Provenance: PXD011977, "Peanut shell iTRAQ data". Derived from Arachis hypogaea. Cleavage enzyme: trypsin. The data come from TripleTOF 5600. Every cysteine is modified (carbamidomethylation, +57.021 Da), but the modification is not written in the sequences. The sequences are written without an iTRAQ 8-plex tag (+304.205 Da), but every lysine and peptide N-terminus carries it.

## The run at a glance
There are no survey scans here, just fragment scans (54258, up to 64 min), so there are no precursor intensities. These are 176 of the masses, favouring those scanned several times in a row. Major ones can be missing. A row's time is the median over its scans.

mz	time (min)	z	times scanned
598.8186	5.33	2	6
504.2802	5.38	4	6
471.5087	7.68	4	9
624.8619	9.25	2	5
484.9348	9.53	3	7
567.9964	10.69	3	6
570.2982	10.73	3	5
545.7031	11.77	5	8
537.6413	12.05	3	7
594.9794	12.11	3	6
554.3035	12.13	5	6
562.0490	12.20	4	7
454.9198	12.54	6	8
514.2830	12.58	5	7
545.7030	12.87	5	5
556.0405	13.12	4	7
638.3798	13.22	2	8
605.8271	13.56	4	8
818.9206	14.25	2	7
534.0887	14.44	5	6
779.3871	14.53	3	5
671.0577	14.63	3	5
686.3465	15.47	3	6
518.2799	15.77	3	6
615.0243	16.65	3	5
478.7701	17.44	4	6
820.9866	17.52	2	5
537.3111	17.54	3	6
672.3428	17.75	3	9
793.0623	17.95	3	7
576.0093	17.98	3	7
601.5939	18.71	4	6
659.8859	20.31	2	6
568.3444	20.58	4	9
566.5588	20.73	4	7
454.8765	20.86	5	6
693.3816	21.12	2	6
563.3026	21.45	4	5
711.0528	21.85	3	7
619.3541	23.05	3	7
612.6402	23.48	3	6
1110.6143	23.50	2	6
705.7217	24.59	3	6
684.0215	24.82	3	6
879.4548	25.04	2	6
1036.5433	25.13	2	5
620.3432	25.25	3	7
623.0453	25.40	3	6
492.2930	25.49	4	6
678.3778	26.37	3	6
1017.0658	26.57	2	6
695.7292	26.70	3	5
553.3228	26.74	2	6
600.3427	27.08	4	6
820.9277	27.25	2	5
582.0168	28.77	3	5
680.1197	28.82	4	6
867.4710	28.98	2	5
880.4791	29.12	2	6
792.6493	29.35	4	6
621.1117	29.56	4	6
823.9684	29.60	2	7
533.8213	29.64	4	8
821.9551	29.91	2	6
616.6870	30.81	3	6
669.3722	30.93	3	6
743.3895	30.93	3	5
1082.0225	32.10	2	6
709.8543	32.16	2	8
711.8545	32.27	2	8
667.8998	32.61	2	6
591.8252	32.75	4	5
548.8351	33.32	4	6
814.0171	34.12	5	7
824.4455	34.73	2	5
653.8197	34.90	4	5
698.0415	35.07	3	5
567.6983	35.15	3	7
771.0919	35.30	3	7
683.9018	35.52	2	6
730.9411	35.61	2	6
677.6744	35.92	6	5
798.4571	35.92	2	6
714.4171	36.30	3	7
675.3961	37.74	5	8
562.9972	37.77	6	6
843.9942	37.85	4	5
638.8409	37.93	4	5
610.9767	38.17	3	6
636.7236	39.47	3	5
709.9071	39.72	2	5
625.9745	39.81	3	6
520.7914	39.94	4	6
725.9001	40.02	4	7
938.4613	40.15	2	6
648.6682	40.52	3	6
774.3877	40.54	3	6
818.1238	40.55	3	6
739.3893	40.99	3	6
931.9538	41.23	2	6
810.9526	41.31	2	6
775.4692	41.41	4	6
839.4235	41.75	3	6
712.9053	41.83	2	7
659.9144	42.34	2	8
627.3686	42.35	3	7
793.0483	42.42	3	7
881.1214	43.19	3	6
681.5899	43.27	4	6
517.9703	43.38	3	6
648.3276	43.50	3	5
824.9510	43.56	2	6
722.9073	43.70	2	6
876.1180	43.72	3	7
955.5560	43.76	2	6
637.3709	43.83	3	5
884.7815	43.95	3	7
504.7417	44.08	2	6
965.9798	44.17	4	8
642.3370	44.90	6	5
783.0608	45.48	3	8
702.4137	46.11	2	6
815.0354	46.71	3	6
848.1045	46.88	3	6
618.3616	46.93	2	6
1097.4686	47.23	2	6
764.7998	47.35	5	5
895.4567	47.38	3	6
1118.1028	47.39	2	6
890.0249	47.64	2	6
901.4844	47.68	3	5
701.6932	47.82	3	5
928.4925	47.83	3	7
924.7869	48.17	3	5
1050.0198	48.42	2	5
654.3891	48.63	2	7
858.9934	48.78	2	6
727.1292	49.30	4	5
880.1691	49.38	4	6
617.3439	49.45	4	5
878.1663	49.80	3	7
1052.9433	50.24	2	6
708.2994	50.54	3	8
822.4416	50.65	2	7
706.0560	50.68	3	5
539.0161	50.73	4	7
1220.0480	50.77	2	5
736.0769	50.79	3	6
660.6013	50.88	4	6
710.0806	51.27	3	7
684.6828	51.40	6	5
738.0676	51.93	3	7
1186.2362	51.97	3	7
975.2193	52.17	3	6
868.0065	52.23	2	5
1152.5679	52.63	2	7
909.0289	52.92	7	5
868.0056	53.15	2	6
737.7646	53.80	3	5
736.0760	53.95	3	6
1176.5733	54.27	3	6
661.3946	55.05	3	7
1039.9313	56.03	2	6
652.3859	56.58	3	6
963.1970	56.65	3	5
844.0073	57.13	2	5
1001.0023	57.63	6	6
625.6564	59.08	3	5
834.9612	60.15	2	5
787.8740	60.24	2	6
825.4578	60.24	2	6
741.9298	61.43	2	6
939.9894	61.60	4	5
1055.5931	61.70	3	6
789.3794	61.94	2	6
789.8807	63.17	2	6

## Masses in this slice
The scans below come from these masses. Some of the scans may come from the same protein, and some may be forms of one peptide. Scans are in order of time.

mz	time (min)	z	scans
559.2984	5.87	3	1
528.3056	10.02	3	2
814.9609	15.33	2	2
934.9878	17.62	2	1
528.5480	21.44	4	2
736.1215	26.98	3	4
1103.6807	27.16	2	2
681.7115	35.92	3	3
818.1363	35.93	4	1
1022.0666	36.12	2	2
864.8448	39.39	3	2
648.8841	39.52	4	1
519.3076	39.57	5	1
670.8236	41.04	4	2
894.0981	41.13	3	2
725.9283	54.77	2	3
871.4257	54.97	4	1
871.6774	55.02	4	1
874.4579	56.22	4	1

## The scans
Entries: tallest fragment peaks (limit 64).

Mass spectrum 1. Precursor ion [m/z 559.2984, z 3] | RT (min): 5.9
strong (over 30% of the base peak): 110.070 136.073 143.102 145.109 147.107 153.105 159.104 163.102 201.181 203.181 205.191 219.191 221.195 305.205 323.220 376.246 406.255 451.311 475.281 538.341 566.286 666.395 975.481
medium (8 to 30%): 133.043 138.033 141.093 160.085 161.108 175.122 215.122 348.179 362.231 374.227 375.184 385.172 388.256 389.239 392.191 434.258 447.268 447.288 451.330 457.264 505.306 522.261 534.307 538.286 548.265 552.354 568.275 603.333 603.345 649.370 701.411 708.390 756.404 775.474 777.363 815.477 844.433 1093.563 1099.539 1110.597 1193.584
Fragment assignments:
451.311: y_1 +K
538.341: y_2 +S
701.411: y_3 +Y
1110.597: y_7
406.255: b_1 +T
566.286: b_2 +C
975.481: b_6
1093.563: y_7-NH3
548.265: b_2-H2O
538.286: a_2
133.043: Imm-C(cam)
136.073: Imm-Y
Call: TCPPTNYSK (60%)
Protein: Thaumatin-like protein (Ahy_B06g086088, A0A444YWN1), if the peptide is right

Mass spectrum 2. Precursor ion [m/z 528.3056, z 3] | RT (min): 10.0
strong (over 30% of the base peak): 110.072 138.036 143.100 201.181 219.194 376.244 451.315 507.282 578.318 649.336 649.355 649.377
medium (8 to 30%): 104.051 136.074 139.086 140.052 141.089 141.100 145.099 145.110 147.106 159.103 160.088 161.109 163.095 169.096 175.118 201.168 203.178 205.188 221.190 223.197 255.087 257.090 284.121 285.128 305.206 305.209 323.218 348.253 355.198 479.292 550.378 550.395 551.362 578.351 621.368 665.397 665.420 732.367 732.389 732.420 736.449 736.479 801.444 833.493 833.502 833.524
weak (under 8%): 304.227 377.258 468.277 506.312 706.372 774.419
Fragment assignments:
451.315: y_1 +K
550.395: y_2 +V
665.420: y_3 +D
736.449: y_4 +A
833.502: y_5 +P
376.244: b_1 +A
507.282: b_2 +M
578.318: b_3 +A
649.355: b_4 +A
732.389: b_5-H2O
348.253: a_1
479.292: a_2
621.368: a_4
284.121: internal PAD
104.051: Imm-M
305.209: whole tag
Call: AMAATPADVK (99%)
Protein: SHSP domain-containing protein (Ahy_A07g033254, A0A445C8Q9)

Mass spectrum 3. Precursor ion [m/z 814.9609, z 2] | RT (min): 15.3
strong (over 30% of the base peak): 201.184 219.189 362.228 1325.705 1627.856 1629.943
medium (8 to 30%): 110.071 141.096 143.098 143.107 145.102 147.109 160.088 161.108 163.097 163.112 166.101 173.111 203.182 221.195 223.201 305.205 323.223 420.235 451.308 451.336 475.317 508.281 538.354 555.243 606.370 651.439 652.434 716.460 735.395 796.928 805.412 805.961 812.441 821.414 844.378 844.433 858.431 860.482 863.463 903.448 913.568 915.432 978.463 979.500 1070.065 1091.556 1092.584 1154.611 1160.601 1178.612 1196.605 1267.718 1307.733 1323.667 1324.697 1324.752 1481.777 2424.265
Fragment assignments:
538.354: y_2 +SK
651.439: y_3 +L
1154.611: y_7
1267.718: y_8 +L
362.228: b_1 +G
475.317: b_2 +L
606.370: b_3 +M
735.395: b_4 +E
863.463: b_5 +Q
1091.556: b_7 +DL
1178.612: b_8 +S
1160.601: b_8-H2O
805.961: parent-H2O(2+)
Call: GLMEQDLSK (99%)
Protein: protein-synthesizing GTPase (Ahy_A03g010985, A0A445DP66)

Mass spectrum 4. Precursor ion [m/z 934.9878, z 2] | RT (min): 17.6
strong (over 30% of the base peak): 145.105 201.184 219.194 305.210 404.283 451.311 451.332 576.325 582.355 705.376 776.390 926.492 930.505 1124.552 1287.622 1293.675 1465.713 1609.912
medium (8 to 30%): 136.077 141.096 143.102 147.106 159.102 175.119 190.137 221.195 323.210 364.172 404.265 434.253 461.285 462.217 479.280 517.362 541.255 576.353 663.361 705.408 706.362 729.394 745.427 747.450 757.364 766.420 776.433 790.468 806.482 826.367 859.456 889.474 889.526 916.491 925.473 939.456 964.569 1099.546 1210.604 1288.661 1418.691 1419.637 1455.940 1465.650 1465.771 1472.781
Fragment assignments:
451.311: y_1 +K
582.355: y_2 +M
745.427: y_3 +Y
859.456: y_4 +N
930.505: y_5 +A
1465.713: y_10
404.283: b_1 +V
576.325: b_3 +GD
705.376: b_4 +E
939.456: b_6 +AY
1124.552: b_8 +AN
1287.622: b_9 +Y
926.492: parent-NH3(2+)
136.077: Imm-Y
305.210: whole tag
Call: VGDEAYANYMK (99%)
Protein: RRM domain-containing protein (Ahy_B05g079566, A0A444ZAA2)

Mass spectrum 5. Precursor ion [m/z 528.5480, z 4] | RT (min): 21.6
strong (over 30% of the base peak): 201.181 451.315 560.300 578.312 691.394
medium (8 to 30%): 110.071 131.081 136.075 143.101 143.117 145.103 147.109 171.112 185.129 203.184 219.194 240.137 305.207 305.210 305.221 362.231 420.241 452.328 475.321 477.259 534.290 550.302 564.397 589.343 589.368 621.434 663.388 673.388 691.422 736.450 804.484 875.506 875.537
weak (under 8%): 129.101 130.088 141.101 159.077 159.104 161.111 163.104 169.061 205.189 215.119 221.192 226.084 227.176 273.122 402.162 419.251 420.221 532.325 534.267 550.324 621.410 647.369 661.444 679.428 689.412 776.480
Fragment assignments:
451.315: y_1 +K
564.397: y_2 +I
679.428: y_3 +D
362.231: b_1 +G
Call: GRNIRSGSNADDIK (30%)
Protein: Uncharacterized protein (Ahy_A09g041856, A0A445BDY9), if the peptide is right

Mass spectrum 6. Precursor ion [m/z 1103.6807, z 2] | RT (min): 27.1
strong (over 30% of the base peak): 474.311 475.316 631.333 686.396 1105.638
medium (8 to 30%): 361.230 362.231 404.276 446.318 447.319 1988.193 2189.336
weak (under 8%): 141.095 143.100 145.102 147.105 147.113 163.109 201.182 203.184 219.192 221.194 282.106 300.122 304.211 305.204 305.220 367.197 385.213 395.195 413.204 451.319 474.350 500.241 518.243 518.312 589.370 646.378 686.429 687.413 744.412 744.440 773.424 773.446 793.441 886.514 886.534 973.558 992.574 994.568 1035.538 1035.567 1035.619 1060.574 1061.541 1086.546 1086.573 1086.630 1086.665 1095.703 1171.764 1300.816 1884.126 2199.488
Fragment assignments:
451.319: y_1 +K
1171.764: y_8
1300.816: y_9 +E
404.276: b_1 +V
518.312: b_2 +N
646.378: b_3 +Q
793.441: b_4 +F
1035.567: b_6 +IE
Call: VNQFIEVRPGIVVK (90%)
Protein: protein-synthesizing GTPase (Ahy_A03g010985, A0A445DP66)

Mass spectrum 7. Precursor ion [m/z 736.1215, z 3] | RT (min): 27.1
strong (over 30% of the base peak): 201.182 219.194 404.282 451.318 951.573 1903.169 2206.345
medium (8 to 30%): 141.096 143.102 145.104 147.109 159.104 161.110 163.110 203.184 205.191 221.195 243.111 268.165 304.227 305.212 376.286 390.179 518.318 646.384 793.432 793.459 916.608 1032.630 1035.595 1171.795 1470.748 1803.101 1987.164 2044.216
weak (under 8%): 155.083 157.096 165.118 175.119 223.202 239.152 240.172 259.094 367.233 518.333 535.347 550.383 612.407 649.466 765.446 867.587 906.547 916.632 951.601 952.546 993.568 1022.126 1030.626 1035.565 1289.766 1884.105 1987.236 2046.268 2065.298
The same neutral mass as scan 6, in a different charge state and at about the same time. Recurring here: that scan's b_1, b_2, b_3, b_4, b_6 and y_1.
Fragment assignments:
451.318: y_1 +K
550.383: y_2 +V
649.466: y_3 +V
916.608: y_6 +PGI
1171.795: y_8 +VR
1803.101: y_13
404.282: b_1 +V
518.318: b_2 +N
646.384: b_3 +Q
793.459: b_4 +F
906.547: b_5 +I
1035.565: b_6 +E
376.286: a_1
2206.345: parent
268.165: internal PGI
367.233: internal PGIV
390.179: internal NQF
305.212: whole tag
Call: VNQFIEVRPGIVVK (99%)
Protein: protein-synthesizing GTPase (Ahy_A03g010985, A0A445DP66)

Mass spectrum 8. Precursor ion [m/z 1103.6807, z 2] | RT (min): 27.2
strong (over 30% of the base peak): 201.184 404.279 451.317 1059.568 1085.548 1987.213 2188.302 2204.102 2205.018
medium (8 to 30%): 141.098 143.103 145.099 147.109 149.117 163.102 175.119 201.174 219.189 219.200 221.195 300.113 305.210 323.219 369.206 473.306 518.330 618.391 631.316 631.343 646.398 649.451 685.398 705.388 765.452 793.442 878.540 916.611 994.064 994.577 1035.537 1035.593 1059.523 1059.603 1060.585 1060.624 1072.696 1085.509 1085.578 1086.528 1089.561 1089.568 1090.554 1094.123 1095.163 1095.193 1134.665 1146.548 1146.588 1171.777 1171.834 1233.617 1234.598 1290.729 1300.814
Same precursor as scan 6 and at about the same time. Recurring here: scan 6's b_1, b_4, y_1, y_8 and y_9.
Fragment assignments:
451.317: y_1 +K
649.451: y_3 +VV
916.611: y_6 +PGI
1072.696: y_7 +R
1171.777: y_8 +V
1300.814: y_9 +E
404.279: b_1 +V
518.330: b_2 +N
793.442: b_4 +QF
1035.593: b_6 +IE
1134.665: b_7 +V
1290.729: b_8 +R
878.540: b_13(2+)
685.398: b_9-H2O(2+)
618.391: a_3
765.452: a_4
1095.163: parent-NH3(2+)
305.210: whole tag
Call: VNQFIEVRPGIVVK (99%)
Protein: protein-synthesizing GTPase (Ahy_A03g010985, A0A445DP66)

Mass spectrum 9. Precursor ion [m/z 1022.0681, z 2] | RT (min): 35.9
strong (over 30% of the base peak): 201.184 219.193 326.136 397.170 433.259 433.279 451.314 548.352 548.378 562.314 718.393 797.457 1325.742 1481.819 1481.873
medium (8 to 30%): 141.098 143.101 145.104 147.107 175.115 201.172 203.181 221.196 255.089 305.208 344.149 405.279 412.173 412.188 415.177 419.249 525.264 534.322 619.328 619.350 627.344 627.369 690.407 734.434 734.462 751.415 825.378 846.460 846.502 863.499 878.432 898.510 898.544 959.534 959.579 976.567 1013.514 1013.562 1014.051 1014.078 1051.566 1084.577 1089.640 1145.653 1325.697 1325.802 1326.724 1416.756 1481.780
Fragment assignments:
627.369: y_6
797.457: y_8 +GI
898.510: y_9 +T
1084.577: y_10 +W
1325.742: y_13 +GAL
1481.819: y_15 +GV
433.279: b_1 +Q
562.314: b_2 +E
619.328: b_3 +G
718.393: b_4 +V
846.460: b_6 +GA
959.534: b_7 +L
1416.756: b_11
405.279: a_1
534.322: a_2
690.407: a_4
1013.562: parent-NH3(2+)
Call: QEGVGALWTGIGPNIAR (99%)
Protein: Mitochondrial uncoupling protein (Ahy_B04g072812, A0A444ZNW3)

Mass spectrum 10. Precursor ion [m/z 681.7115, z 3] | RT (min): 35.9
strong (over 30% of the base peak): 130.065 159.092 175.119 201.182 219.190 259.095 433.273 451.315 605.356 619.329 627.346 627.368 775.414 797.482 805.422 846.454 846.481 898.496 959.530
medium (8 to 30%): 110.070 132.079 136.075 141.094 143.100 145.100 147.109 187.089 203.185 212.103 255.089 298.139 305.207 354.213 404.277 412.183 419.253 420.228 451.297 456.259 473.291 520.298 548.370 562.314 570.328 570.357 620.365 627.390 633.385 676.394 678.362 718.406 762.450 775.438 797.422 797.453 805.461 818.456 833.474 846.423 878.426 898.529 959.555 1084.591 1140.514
The same neutral mass as scan 9, at another charge and at about the same time. Shared peaks include that scan's b_3, b_4, b_6, b_7, y_6, y_8, y_9 and y_10.
Fragment assignments:
175.119: y_1 +R
473.291: y_4 +NIA
570.328: y_5 +P
627.368: y_6 +G
797.453: y_8 +GI
898.496: y_9 +T
1084.591: y_10 +W
433.273: b_1 +Q
562.314: b_2 +E
619.329: b_3 +G
718.406: b_4 +V
775.414: b_5 +G
846.454: b_6 +A
959.555: b_7 +L
456.259: y_4-NH3
797.422: y_16-NH3(2+)
159.092: Imm-W
Call: QEGVGALWTGIGPNIAR (99%)
Protein: Mitochondrial uncoupling protein (Ahy_B04g072812, A0A444ZNW3)

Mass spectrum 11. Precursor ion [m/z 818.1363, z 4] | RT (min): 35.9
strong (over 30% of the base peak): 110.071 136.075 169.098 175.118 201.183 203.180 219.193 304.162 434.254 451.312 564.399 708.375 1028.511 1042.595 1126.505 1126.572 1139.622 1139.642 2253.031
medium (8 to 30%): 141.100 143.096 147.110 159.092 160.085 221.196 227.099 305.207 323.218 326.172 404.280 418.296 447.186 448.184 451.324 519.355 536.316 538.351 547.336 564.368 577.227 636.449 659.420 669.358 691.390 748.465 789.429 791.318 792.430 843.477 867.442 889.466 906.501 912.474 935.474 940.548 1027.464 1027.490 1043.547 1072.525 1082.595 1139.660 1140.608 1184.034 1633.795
Fragment assignments:
175.118: y_1 +R
1139.622: y_9
1126.505: y_19(2+)
1184.034: y_20(2+) +N[+0.9840]
434.254: b_1 +E
547.336: b_2 +I
789.429: b_4 +NQ
110.071: Imm-H
136.075: Imm-Y
Call: EINQNN[+0.9840]GDEEESVDDHPPFAYYLIR (60%); EINQNNGDEEESVDDHPPFAYYLIR at M+1 (15%); EINQN[+0.9840]NGDEEESVDDHPPFAYYLIR (5%)
Protein: RRM domain-containing protein (Ahy_B05g079566, A0A444ZAA2), if the peptide is right

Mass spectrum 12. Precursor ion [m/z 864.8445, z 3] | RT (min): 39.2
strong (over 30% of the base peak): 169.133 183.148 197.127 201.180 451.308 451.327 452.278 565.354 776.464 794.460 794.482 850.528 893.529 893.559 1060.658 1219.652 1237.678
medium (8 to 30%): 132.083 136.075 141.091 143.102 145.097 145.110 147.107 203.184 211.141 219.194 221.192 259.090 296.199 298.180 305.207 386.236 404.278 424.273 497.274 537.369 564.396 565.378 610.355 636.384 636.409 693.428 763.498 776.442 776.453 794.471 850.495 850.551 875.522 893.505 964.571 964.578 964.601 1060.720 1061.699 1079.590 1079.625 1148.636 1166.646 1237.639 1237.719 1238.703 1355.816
Fragment assignments:
451.327: y_1 +K
564.396: y_2 +L
763.498: y_4 +AQ
850.528: y_5 +S
1060.658: y_7 +PI
850.495: y_14(2+)
452.278: b_1 +F
565.354: b_2 +I
636.409: b_3 +A
693.428: b_4 +G
794.471: b_5 +T
893.529: b_6 +V
964.578: b_7 +A
1079.590: b_8 +D
1166.646: b_9 +S
1237.678: b_10 +A
776.464: b_5-H2O
875.522: b_6-H2O
1148.636: b_9-H2O
1219.652: b_10-H2O
537.369: a_2
169.133: internal PV-CO
197.127: internal PV
296.199: internal PVV
497.274: internal PISAQ
610.355: internal PISAQL
Call: FIAGTVADSAPVVPISAQLK (99%)
Protein: protein-synthesizing GTPase (Ahy_A03g010985, A0A445DP66)

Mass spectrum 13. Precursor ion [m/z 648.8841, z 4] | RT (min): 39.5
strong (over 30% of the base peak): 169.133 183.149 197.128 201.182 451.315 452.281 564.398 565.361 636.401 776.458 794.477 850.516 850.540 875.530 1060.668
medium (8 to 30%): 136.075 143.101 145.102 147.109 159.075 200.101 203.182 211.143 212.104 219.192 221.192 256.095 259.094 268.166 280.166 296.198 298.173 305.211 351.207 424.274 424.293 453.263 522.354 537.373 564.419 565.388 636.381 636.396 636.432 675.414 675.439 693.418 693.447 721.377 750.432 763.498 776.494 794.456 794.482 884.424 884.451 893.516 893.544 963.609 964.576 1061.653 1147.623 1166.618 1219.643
Same neutral mass as scan 12, in a different charge state and at about the same time. The peaks in common include that scan's b_5, b_6, b_7, y_1, y_2, y_4, y_5 and y_7.
Fragment assignments:
451.315: y_1 +K
564.398: y_2 +L
763.498: y_4 +AQ
850.540: y_5 +S
963.609: y_6 +I
1060.668: y_7 +P
452.281: b_1 +F
565.361: b_2 +I
636.401: b_3 +A
693.418: b_4 +G
794.477: b_5 +T
893.544: b_6 +V
964.576: b_7 +A
1166.618: b_9 +DS
675.439: y_3-NH3
675.414: b_4-H2O
776.458: b_5-H2O
875.530: b_6-H2O
1219.643: b_10-H2O
424.293: a_1
537.373: a_2
159.075: internal GT
169.133: internal PV-CO
183.149: internal PI-CO
197.128: internal PV
200.101: internal AQ
211.143: internal PI
268.166: internal APV
280.166: internal PIS-H2O
296.198: internal PVV
298.173: internal PIS
305.211: whole tag
Call: FIAGTVADSAPVVPISAQLK (99%)
Protein: protein-synthesizing GTPase (Ahy_A03g010985, A0A445DP66)

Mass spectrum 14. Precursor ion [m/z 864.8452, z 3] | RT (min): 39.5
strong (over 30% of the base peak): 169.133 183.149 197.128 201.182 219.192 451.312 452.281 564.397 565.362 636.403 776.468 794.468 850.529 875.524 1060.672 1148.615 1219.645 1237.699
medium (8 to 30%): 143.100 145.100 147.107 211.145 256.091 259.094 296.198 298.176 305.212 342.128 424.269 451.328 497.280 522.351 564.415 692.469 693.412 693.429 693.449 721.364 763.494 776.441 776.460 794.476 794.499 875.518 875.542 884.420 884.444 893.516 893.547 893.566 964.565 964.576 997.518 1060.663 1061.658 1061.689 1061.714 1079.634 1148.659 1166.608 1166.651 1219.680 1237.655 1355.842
Same precursor as scan 12 and at about the same time. The peaks in common include that scan's b_6, b_7, b_9, b_10, y_2, y_4, y_5 and y_7.
Fragment assignments:
451.312: y_1 +K
564.397: y_2 +L
692.469: y_3 +Q
763.494: y_4 +A
850.529: y_5 +S
1060.663: y_7 +PI
1355.842: y_10 +PVV
452.281: b_1 +F
565.362: b_2 +I
636.403: b_3 +A
693.429: b_4 +G
794.468: b_5 +T
893.547: b_6 +V
964.576: b_7 +A
1166.651: b_9 +DS
1237.655: b_10 +A
776.460: b_5-H2O
875.524: b_6-H2O
1148.615: b_9-H2O
1219.645: b_10-H2O
169.133: internal PV-CO
183.149: internal PI-CO
197.128: internal PV
211.145: internal PI
296.198: internal PVV
298.176: internal PIS
305.212: whole tag
1061.658: y_7 isotope
Call: FIAGTVADSAPVVPISAQLK (99%)
Protein: protein-synthesizing GTPase (Ahy_A03g010985, A0A445DP66)

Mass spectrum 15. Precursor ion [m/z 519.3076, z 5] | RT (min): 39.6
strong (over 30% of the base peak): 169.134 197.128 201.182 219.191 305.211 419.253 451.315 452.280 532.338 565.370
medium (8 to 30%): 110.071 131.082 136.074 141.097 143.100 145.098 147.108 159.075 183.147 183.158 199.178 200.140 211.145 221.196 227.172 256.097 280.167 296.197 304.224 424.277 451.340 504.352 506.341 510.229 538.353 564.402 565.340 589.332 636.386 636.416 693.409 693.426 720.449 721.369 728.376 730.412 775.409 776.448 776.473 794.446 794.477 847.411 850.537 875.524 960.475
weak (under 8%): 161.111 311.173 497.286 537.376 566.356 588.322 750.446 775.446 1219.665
Same neutral mass as scan 13, at another charge and at about the same time. The peaks in common include scan 13's b_1, b_2, b_4, b_5, y_1, y_2 and y_5.
Fragment assignments:
451.315: y_1 +K
564.402: y_2 +L
850.537: y_5 +SAQ
452.280: b_1 +F
565.370: b_2 +I
693.426: b_4 +AG
794.477: b_5 +T
776.473: b_5-H2O
875.524: b_6-H2O
1219.665: b_10-H2O
537.376: a_2
296.197: internal PVV
Call: FIAGTVADSAPVVPISAQLK (90%)
Protein: protein-synthesizing GTPase (Ahy_A03g010985, A0A445DP66)

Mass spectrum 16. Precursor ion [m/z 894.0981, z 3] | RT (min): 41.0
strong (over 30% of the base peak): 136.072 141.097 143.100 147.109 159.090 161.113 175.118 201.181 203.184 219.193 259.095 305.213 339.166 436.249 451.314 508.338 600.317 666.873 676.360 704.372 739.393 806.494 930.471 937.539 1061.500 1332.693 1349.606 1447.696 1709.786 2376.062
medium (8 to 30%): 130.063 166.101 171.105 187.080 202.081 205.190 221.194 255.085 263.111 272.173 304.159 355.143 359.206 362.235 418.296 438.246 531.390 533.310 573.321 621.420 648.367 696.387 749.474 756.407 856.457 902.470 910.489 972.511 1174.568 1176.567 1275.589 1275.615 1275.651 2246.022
Fragment assignments:
175.118: y_1 +R
359.206: y_3 +PS
756.407: y_7
1332.693: y_12
1447.696: y_13 +D
1709.786: y_15 +FD
436.249: b_1 +M
856.457: b_5
739.393: y_7-NH3
136.072: Imm-Y
159.090: Imm-W
305.213: whole tag
Call: MYGSLDFDDWGYGIPSGRPSR (90%)
Protein: RRM domain-containing protein (Ahy_B05g079566, A0A444ZAA2)
Further peaks fit a co-eluting peptide: GGPGMPEMLTPTSAIMGAGLGK (3+, m/z 894.48): y_1 451.314, y_2 508.338, y_3 621.420, y_5 749.474, y_6 806.494, y_7 937.539, b_8 1061.500

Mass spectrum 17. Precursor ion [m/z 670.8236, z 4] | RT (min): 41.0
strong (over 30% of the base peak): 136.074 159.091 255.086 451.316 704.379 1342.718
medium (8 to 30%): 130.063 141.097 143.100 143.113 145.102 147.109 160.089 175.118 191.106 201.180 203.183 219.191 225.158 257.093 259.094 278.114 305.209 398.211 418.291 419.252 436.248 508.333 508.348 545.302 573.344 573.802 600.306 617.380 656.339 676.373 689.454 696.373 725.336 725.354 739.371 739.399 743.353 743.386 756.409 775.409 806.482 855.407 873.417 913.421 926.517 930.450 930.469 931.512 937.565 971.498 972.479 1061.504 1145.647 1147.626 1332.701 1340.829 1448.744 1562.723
Same neutral mass as scan 16, at another charge and at about the same time. The peaks in common include that scan's b_1, y_1, y_7 and y_12.
Fragment assignments:
175.118: y_1 +R
756.409: y_7
926.517: y_9 +GI
545.302: y_10(2+) +Y
573.802: y_11(2+) +G
1332.701: y_12 +W
1562.723: y_14 +DD
855.407: y_15(2+) +F
436.248: b_1 +M
656.339: b_3 +YG
971.498: b_6 +SLD
739.371: y_7-NH3
725.354: b_4-H2O
278.114: internal GYG
136.074: Imm-Y
159.091: Imm-W
Call: MYGSLDFDDWGYGIPSGRPSR (99%)
Protein: RRM domain-containing protein (Ahy_B05g079566, A0A444ZAA2)

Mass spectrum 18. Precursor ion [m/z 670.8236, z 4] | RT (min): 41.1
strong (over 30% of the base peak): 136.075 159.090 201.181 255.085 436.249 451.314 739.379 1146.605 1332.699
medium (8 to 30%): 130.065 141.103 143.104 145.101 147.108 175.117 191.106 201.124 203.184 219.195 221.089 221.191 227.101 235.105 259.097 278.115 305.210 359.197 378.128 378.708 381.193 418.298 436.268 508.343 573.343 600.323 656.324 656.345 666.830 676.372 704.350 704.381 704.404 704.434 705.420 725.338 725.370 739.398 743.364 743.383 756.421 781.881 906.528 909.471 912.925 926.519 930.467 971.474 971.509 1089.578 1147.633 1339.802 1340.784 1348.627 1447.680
Same precursor as scan 17 and at about the same time. The peaks in common include that scan's b_1, b_3, y_1, y_7, y_9 and y_12.
Fragment assignments:
175.117: y_1 +R
359.197: y_3 +PS
756.421: y_7
378.708: y_7(2+)
926.519: y_9 +GI
1089.578: y_10 +Y
1146.605: y_11 +G
1332.699: y_12 +W
1447.680: y_13 +D
781.881: y_14(2+) +D
912.925: y_16(2+) +DF
436.249: b_1 +M
656.345: b_3 +YG
743.364: b_4 +S
971.474: b_6 +LD
1348.627: b_9 +FDD
739.379: y_7-NH3
725.370: b_4-H2O
201.124: internal SL
278.115: internal GYG
378.128: internal DFD
136.075: Imm-Y
159.090: Imm-W
305.210: whole tag
Call: MYGSLDFDDWGYGIPSGRPSR (99%)
Protein: RRM domain-containing protein (Ahy_B05g079566, A0A444ZAA2)

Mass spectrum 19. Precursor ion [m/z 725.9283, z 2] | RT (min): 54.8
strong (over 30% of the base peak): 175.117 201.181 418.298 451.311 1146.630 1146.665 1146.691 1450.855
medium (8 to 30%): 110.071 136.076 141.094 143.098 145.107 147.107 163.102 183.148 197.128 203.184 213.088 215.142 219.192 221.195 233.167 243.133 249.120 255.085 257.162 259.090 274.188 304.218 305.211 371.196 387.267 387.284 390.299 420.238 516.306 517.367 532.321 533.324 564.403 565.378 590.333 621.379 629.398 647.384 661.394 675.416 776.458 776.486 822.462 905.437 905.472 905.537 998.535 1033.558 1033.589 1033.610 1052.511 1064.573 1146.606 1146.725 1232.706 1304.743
Fragment assignments:
175.117: y_1 +R
274.188: y_2 +V
387.267: y_3 +L
516.306: y_4 +E
629.398: y_5 +I
776.458: y_6 +F
1033.558: y_8 +QE
418.298: b_1 +L
822.462: b_4 +QEF
1064.573: b_6 +IE
257.162: y_2-NH3
390.299: a_1
647.384: a_3
305.211: whole tag
Call: LQEFIELVR (99%)
Protein: Macrophage erythroblast attacher (Ahy_B09g099525, A0A444XUY4)

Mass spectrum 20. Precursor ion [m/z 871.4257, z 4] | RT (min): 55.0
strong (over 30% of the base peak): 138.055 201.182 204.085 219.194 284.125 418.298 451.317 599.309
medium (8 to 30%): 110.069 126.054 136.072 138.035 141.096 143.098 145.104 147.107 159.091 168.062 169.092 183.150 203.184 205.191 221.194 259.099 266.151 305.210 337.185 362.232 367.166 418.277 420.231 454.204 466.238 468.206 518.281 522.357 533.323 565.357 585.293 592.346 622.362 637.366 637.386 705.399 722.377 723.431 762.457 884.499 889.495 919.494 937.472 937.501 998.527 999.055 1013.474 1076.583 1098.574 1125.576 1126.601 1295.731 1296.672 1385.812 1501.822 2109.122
Fragment assignments:
451.317: y_1 +K
522.357: y_2 +A
637.386: y_3 +D
418.298: b_1 +L
622.362: b_3 +M[+15.9949]G
937.501: b_6 +LDS
919.494: b_6-H2O
110.069: Imm-H
Call: LM[+15.9949]GLDSPLLSTIHHMMDMSDDNADAK (50%)
Protein: SHSP domain-containing protein (Ahy_A07g033254, A0A445C8Q9), if the peptide is right

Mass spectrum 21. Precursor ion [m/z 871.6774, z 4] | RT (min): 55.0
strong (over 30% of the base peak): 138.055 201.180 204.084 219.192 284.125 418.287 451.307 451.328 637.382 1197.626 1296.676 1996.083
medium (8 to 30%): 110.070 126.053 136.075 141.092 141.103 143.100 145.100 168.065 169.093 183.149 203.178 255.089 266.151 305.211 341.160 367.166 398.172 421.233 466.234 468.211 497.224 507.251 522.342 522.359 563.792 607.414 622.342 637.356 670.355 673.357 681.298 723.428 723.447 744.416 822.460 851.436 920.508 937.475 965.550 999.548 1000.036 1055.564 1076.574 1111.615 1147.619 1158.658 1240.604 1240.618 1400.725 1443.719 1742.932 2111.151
Fragment assignments:
451.307: y_1 +K
522.359: y_2 +A
637.382: y_3 +D
822.460: y_5 +NA
937.475: y_6 +D
418.287: b_1 +L
622.342: b_3 +M[+15.9949]G
1147.619: b_8
110.070: Imm-H
305.211: whole tag
Call: LM[+15.9949]GLDSPLLSTIHHMMDMSDDNADAK at M+1 (60%)
Protein: SHSP domain-containing protein (Ahy_A07g033254, A0A445C8Q9), if the peptide is right

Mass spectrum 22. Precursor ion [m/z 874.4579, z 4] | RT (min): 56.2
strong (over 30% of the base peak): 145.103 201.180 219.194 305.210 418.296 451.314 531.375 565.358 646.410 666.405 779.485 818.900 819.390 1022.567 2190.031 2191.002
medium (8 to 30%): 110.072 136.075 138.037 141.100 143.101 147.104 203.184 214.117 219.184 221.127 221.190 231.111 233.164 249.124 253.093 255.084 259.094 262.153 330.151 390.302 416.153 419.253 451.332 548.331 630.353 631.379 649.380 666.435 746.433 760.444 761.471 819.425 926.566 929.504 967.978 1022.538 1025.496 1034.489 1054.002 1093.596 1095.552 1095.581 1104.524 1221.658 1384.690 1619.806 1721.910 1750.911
Fragment assignments:
451.314: y_1 +K
565.358: y_2 +N
666.405: y_3 +T
779.485: y_4 +L
926.566: y_5 +F
418.296: b_1 +L
531.375: b_2 +I
646.410: b_3 +D
760.444: b_4 +N
1022.538: b_6 +FD
1093.596: b_7 +A
1221.658: b_8 +Q
1384.690: b_9 +Y
818.900: b_11(2+) +HD
967.978: b_14(2+) +IAN
1025.496: b_15(2+) +D
1054.002: b_16(2+) +G
1104.524: b_17(2+) +T
548.331: y_2-NH3
649.380: y_3-NH3
761.471: y_4-H2O
2190.031: b_17-H2O
2191.002: b_17-NH3
390.302: a_1
221.127: internal FT-CO
231.111: internal FT-H2O
249.124: internal FT
253.093: internal HD
416.153: internal YHD
110.072: Imm-H
136.075: Imm-Y
305.210: whole tag
Call: LIDNFDAQYHDIANDGTLFTFLTNK (99%)
Protein: Prolyl endopeptidase (Ahy_A08g037715, A0A445BRK1)

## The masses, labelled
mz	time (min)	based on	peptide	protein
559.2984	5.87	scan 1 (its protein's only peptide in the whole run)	TCPPTNYSK (uncertain)	Thaumatin-like protein (A0A444YWN1), if the peptide is right (rests on one peptide)
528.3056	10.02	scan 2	AMAATPADVK	SHSP domain-containing protein (A0A445C8Q9)
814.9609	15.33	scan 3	GLMEQDLSK	protein-synthesizing GTPase (A0A445DP66)
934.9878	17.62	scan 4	VGDEAYANYMK	RRM domain-containing protein (A0A444ZAA2)
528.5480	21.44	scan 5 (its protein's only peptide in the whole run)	GRNIRSGSNADDIK (only a guess)	Uncharacterized protein (A0A445BDY9), if the peptide is right (rests on one peptide)
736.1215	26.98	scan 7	VNQFIEVRPGIVVK	protein-synthesizing GTPase (A0A445DP66)
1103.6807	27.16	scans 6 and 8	VNQFIEVRPGIVVK	protein-synthesizing GTPase (A0A445DP66)
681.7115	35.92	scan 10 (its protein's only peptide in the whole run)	QEGVGALWTGIGPNIAR	Mitochondrial uncoupling protein (A0A444ZNW3) (rests on one peptide)
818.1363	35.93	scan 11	EINQNN[+0.9840]GDEEESVDDHPPFAYYLIR (uncertain)	RRM domain-containing protein (A0A444ZAA2), if the peptide is right
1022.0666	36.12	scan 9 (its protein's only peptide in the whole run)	QEGVGALWTGIGPNIAR	Mitochondrial uncoupling protein (A0A444ZNW3) (rests on one peptide)
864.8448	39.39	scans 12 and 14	FIAGTVADSAPVVPISAQLK	protein-synthesizing GTPase (A0A445DP66)
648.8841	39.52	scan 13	FIAGTVADSAPVVPISAQLK	protein-synthesizing GTPase (A0A445DP66)
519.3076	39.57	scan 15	FIAGTVADSAPVVPISAQLK	protein-synthesizing GTPase (A0A445DP66)
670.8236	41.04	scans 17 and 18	MYGSLDFDDWGYGIPSGRPSR	RRM domain-containing protein (A0A444ZAA2)
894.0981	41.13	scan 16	MYGSLDFDDWGYGIPSGRPSR	RRM domain-containing protein (A0A444ZAA2)
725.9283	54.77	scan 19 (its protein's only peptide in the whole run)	LQEFIELVR	Macrophage erythroblast attacher (A0A444XUY4) (rests on one peptide)
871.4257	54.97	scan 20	LM[+15.9949]GLDSPLLSTIHHMMDMSDDNADAK (only a guess)	SHSP domain-containing protein (A0A445C8Q9), if the peptide is right
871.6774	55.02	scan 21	LM[+15.9949]GLDSPLLSTIHHMMDMSDDNADAK at M+1 (uncertain)	SHSP domain-containing protein (A0A445C8Q9), if the peptide is right
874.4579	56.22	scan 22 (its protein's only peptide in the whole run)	LIDNFDAQYHDIANDGTLFTFLTNK	Prolyl endopeptidase (A0A445BRK1) (rests on one peptide)

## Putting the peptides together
- Scans 3, 6, 7, 8, 12, 13, 14 and 15: 3 peptides of protein-synthesizing GTPase (Ahy_A03g010985, A0A445DP66). These scans cover residues 5-13, 202-221 and 282-295 of its 466 residues.
- Scans 4, 16, 17 and 18: 2 peptides of RRM domain-containing protein (Ahy_B05g079566, A0A444ZAA2). These scans cover residues 273-283 and 772-792 of its 800 residues. Scan 11 may belong here too.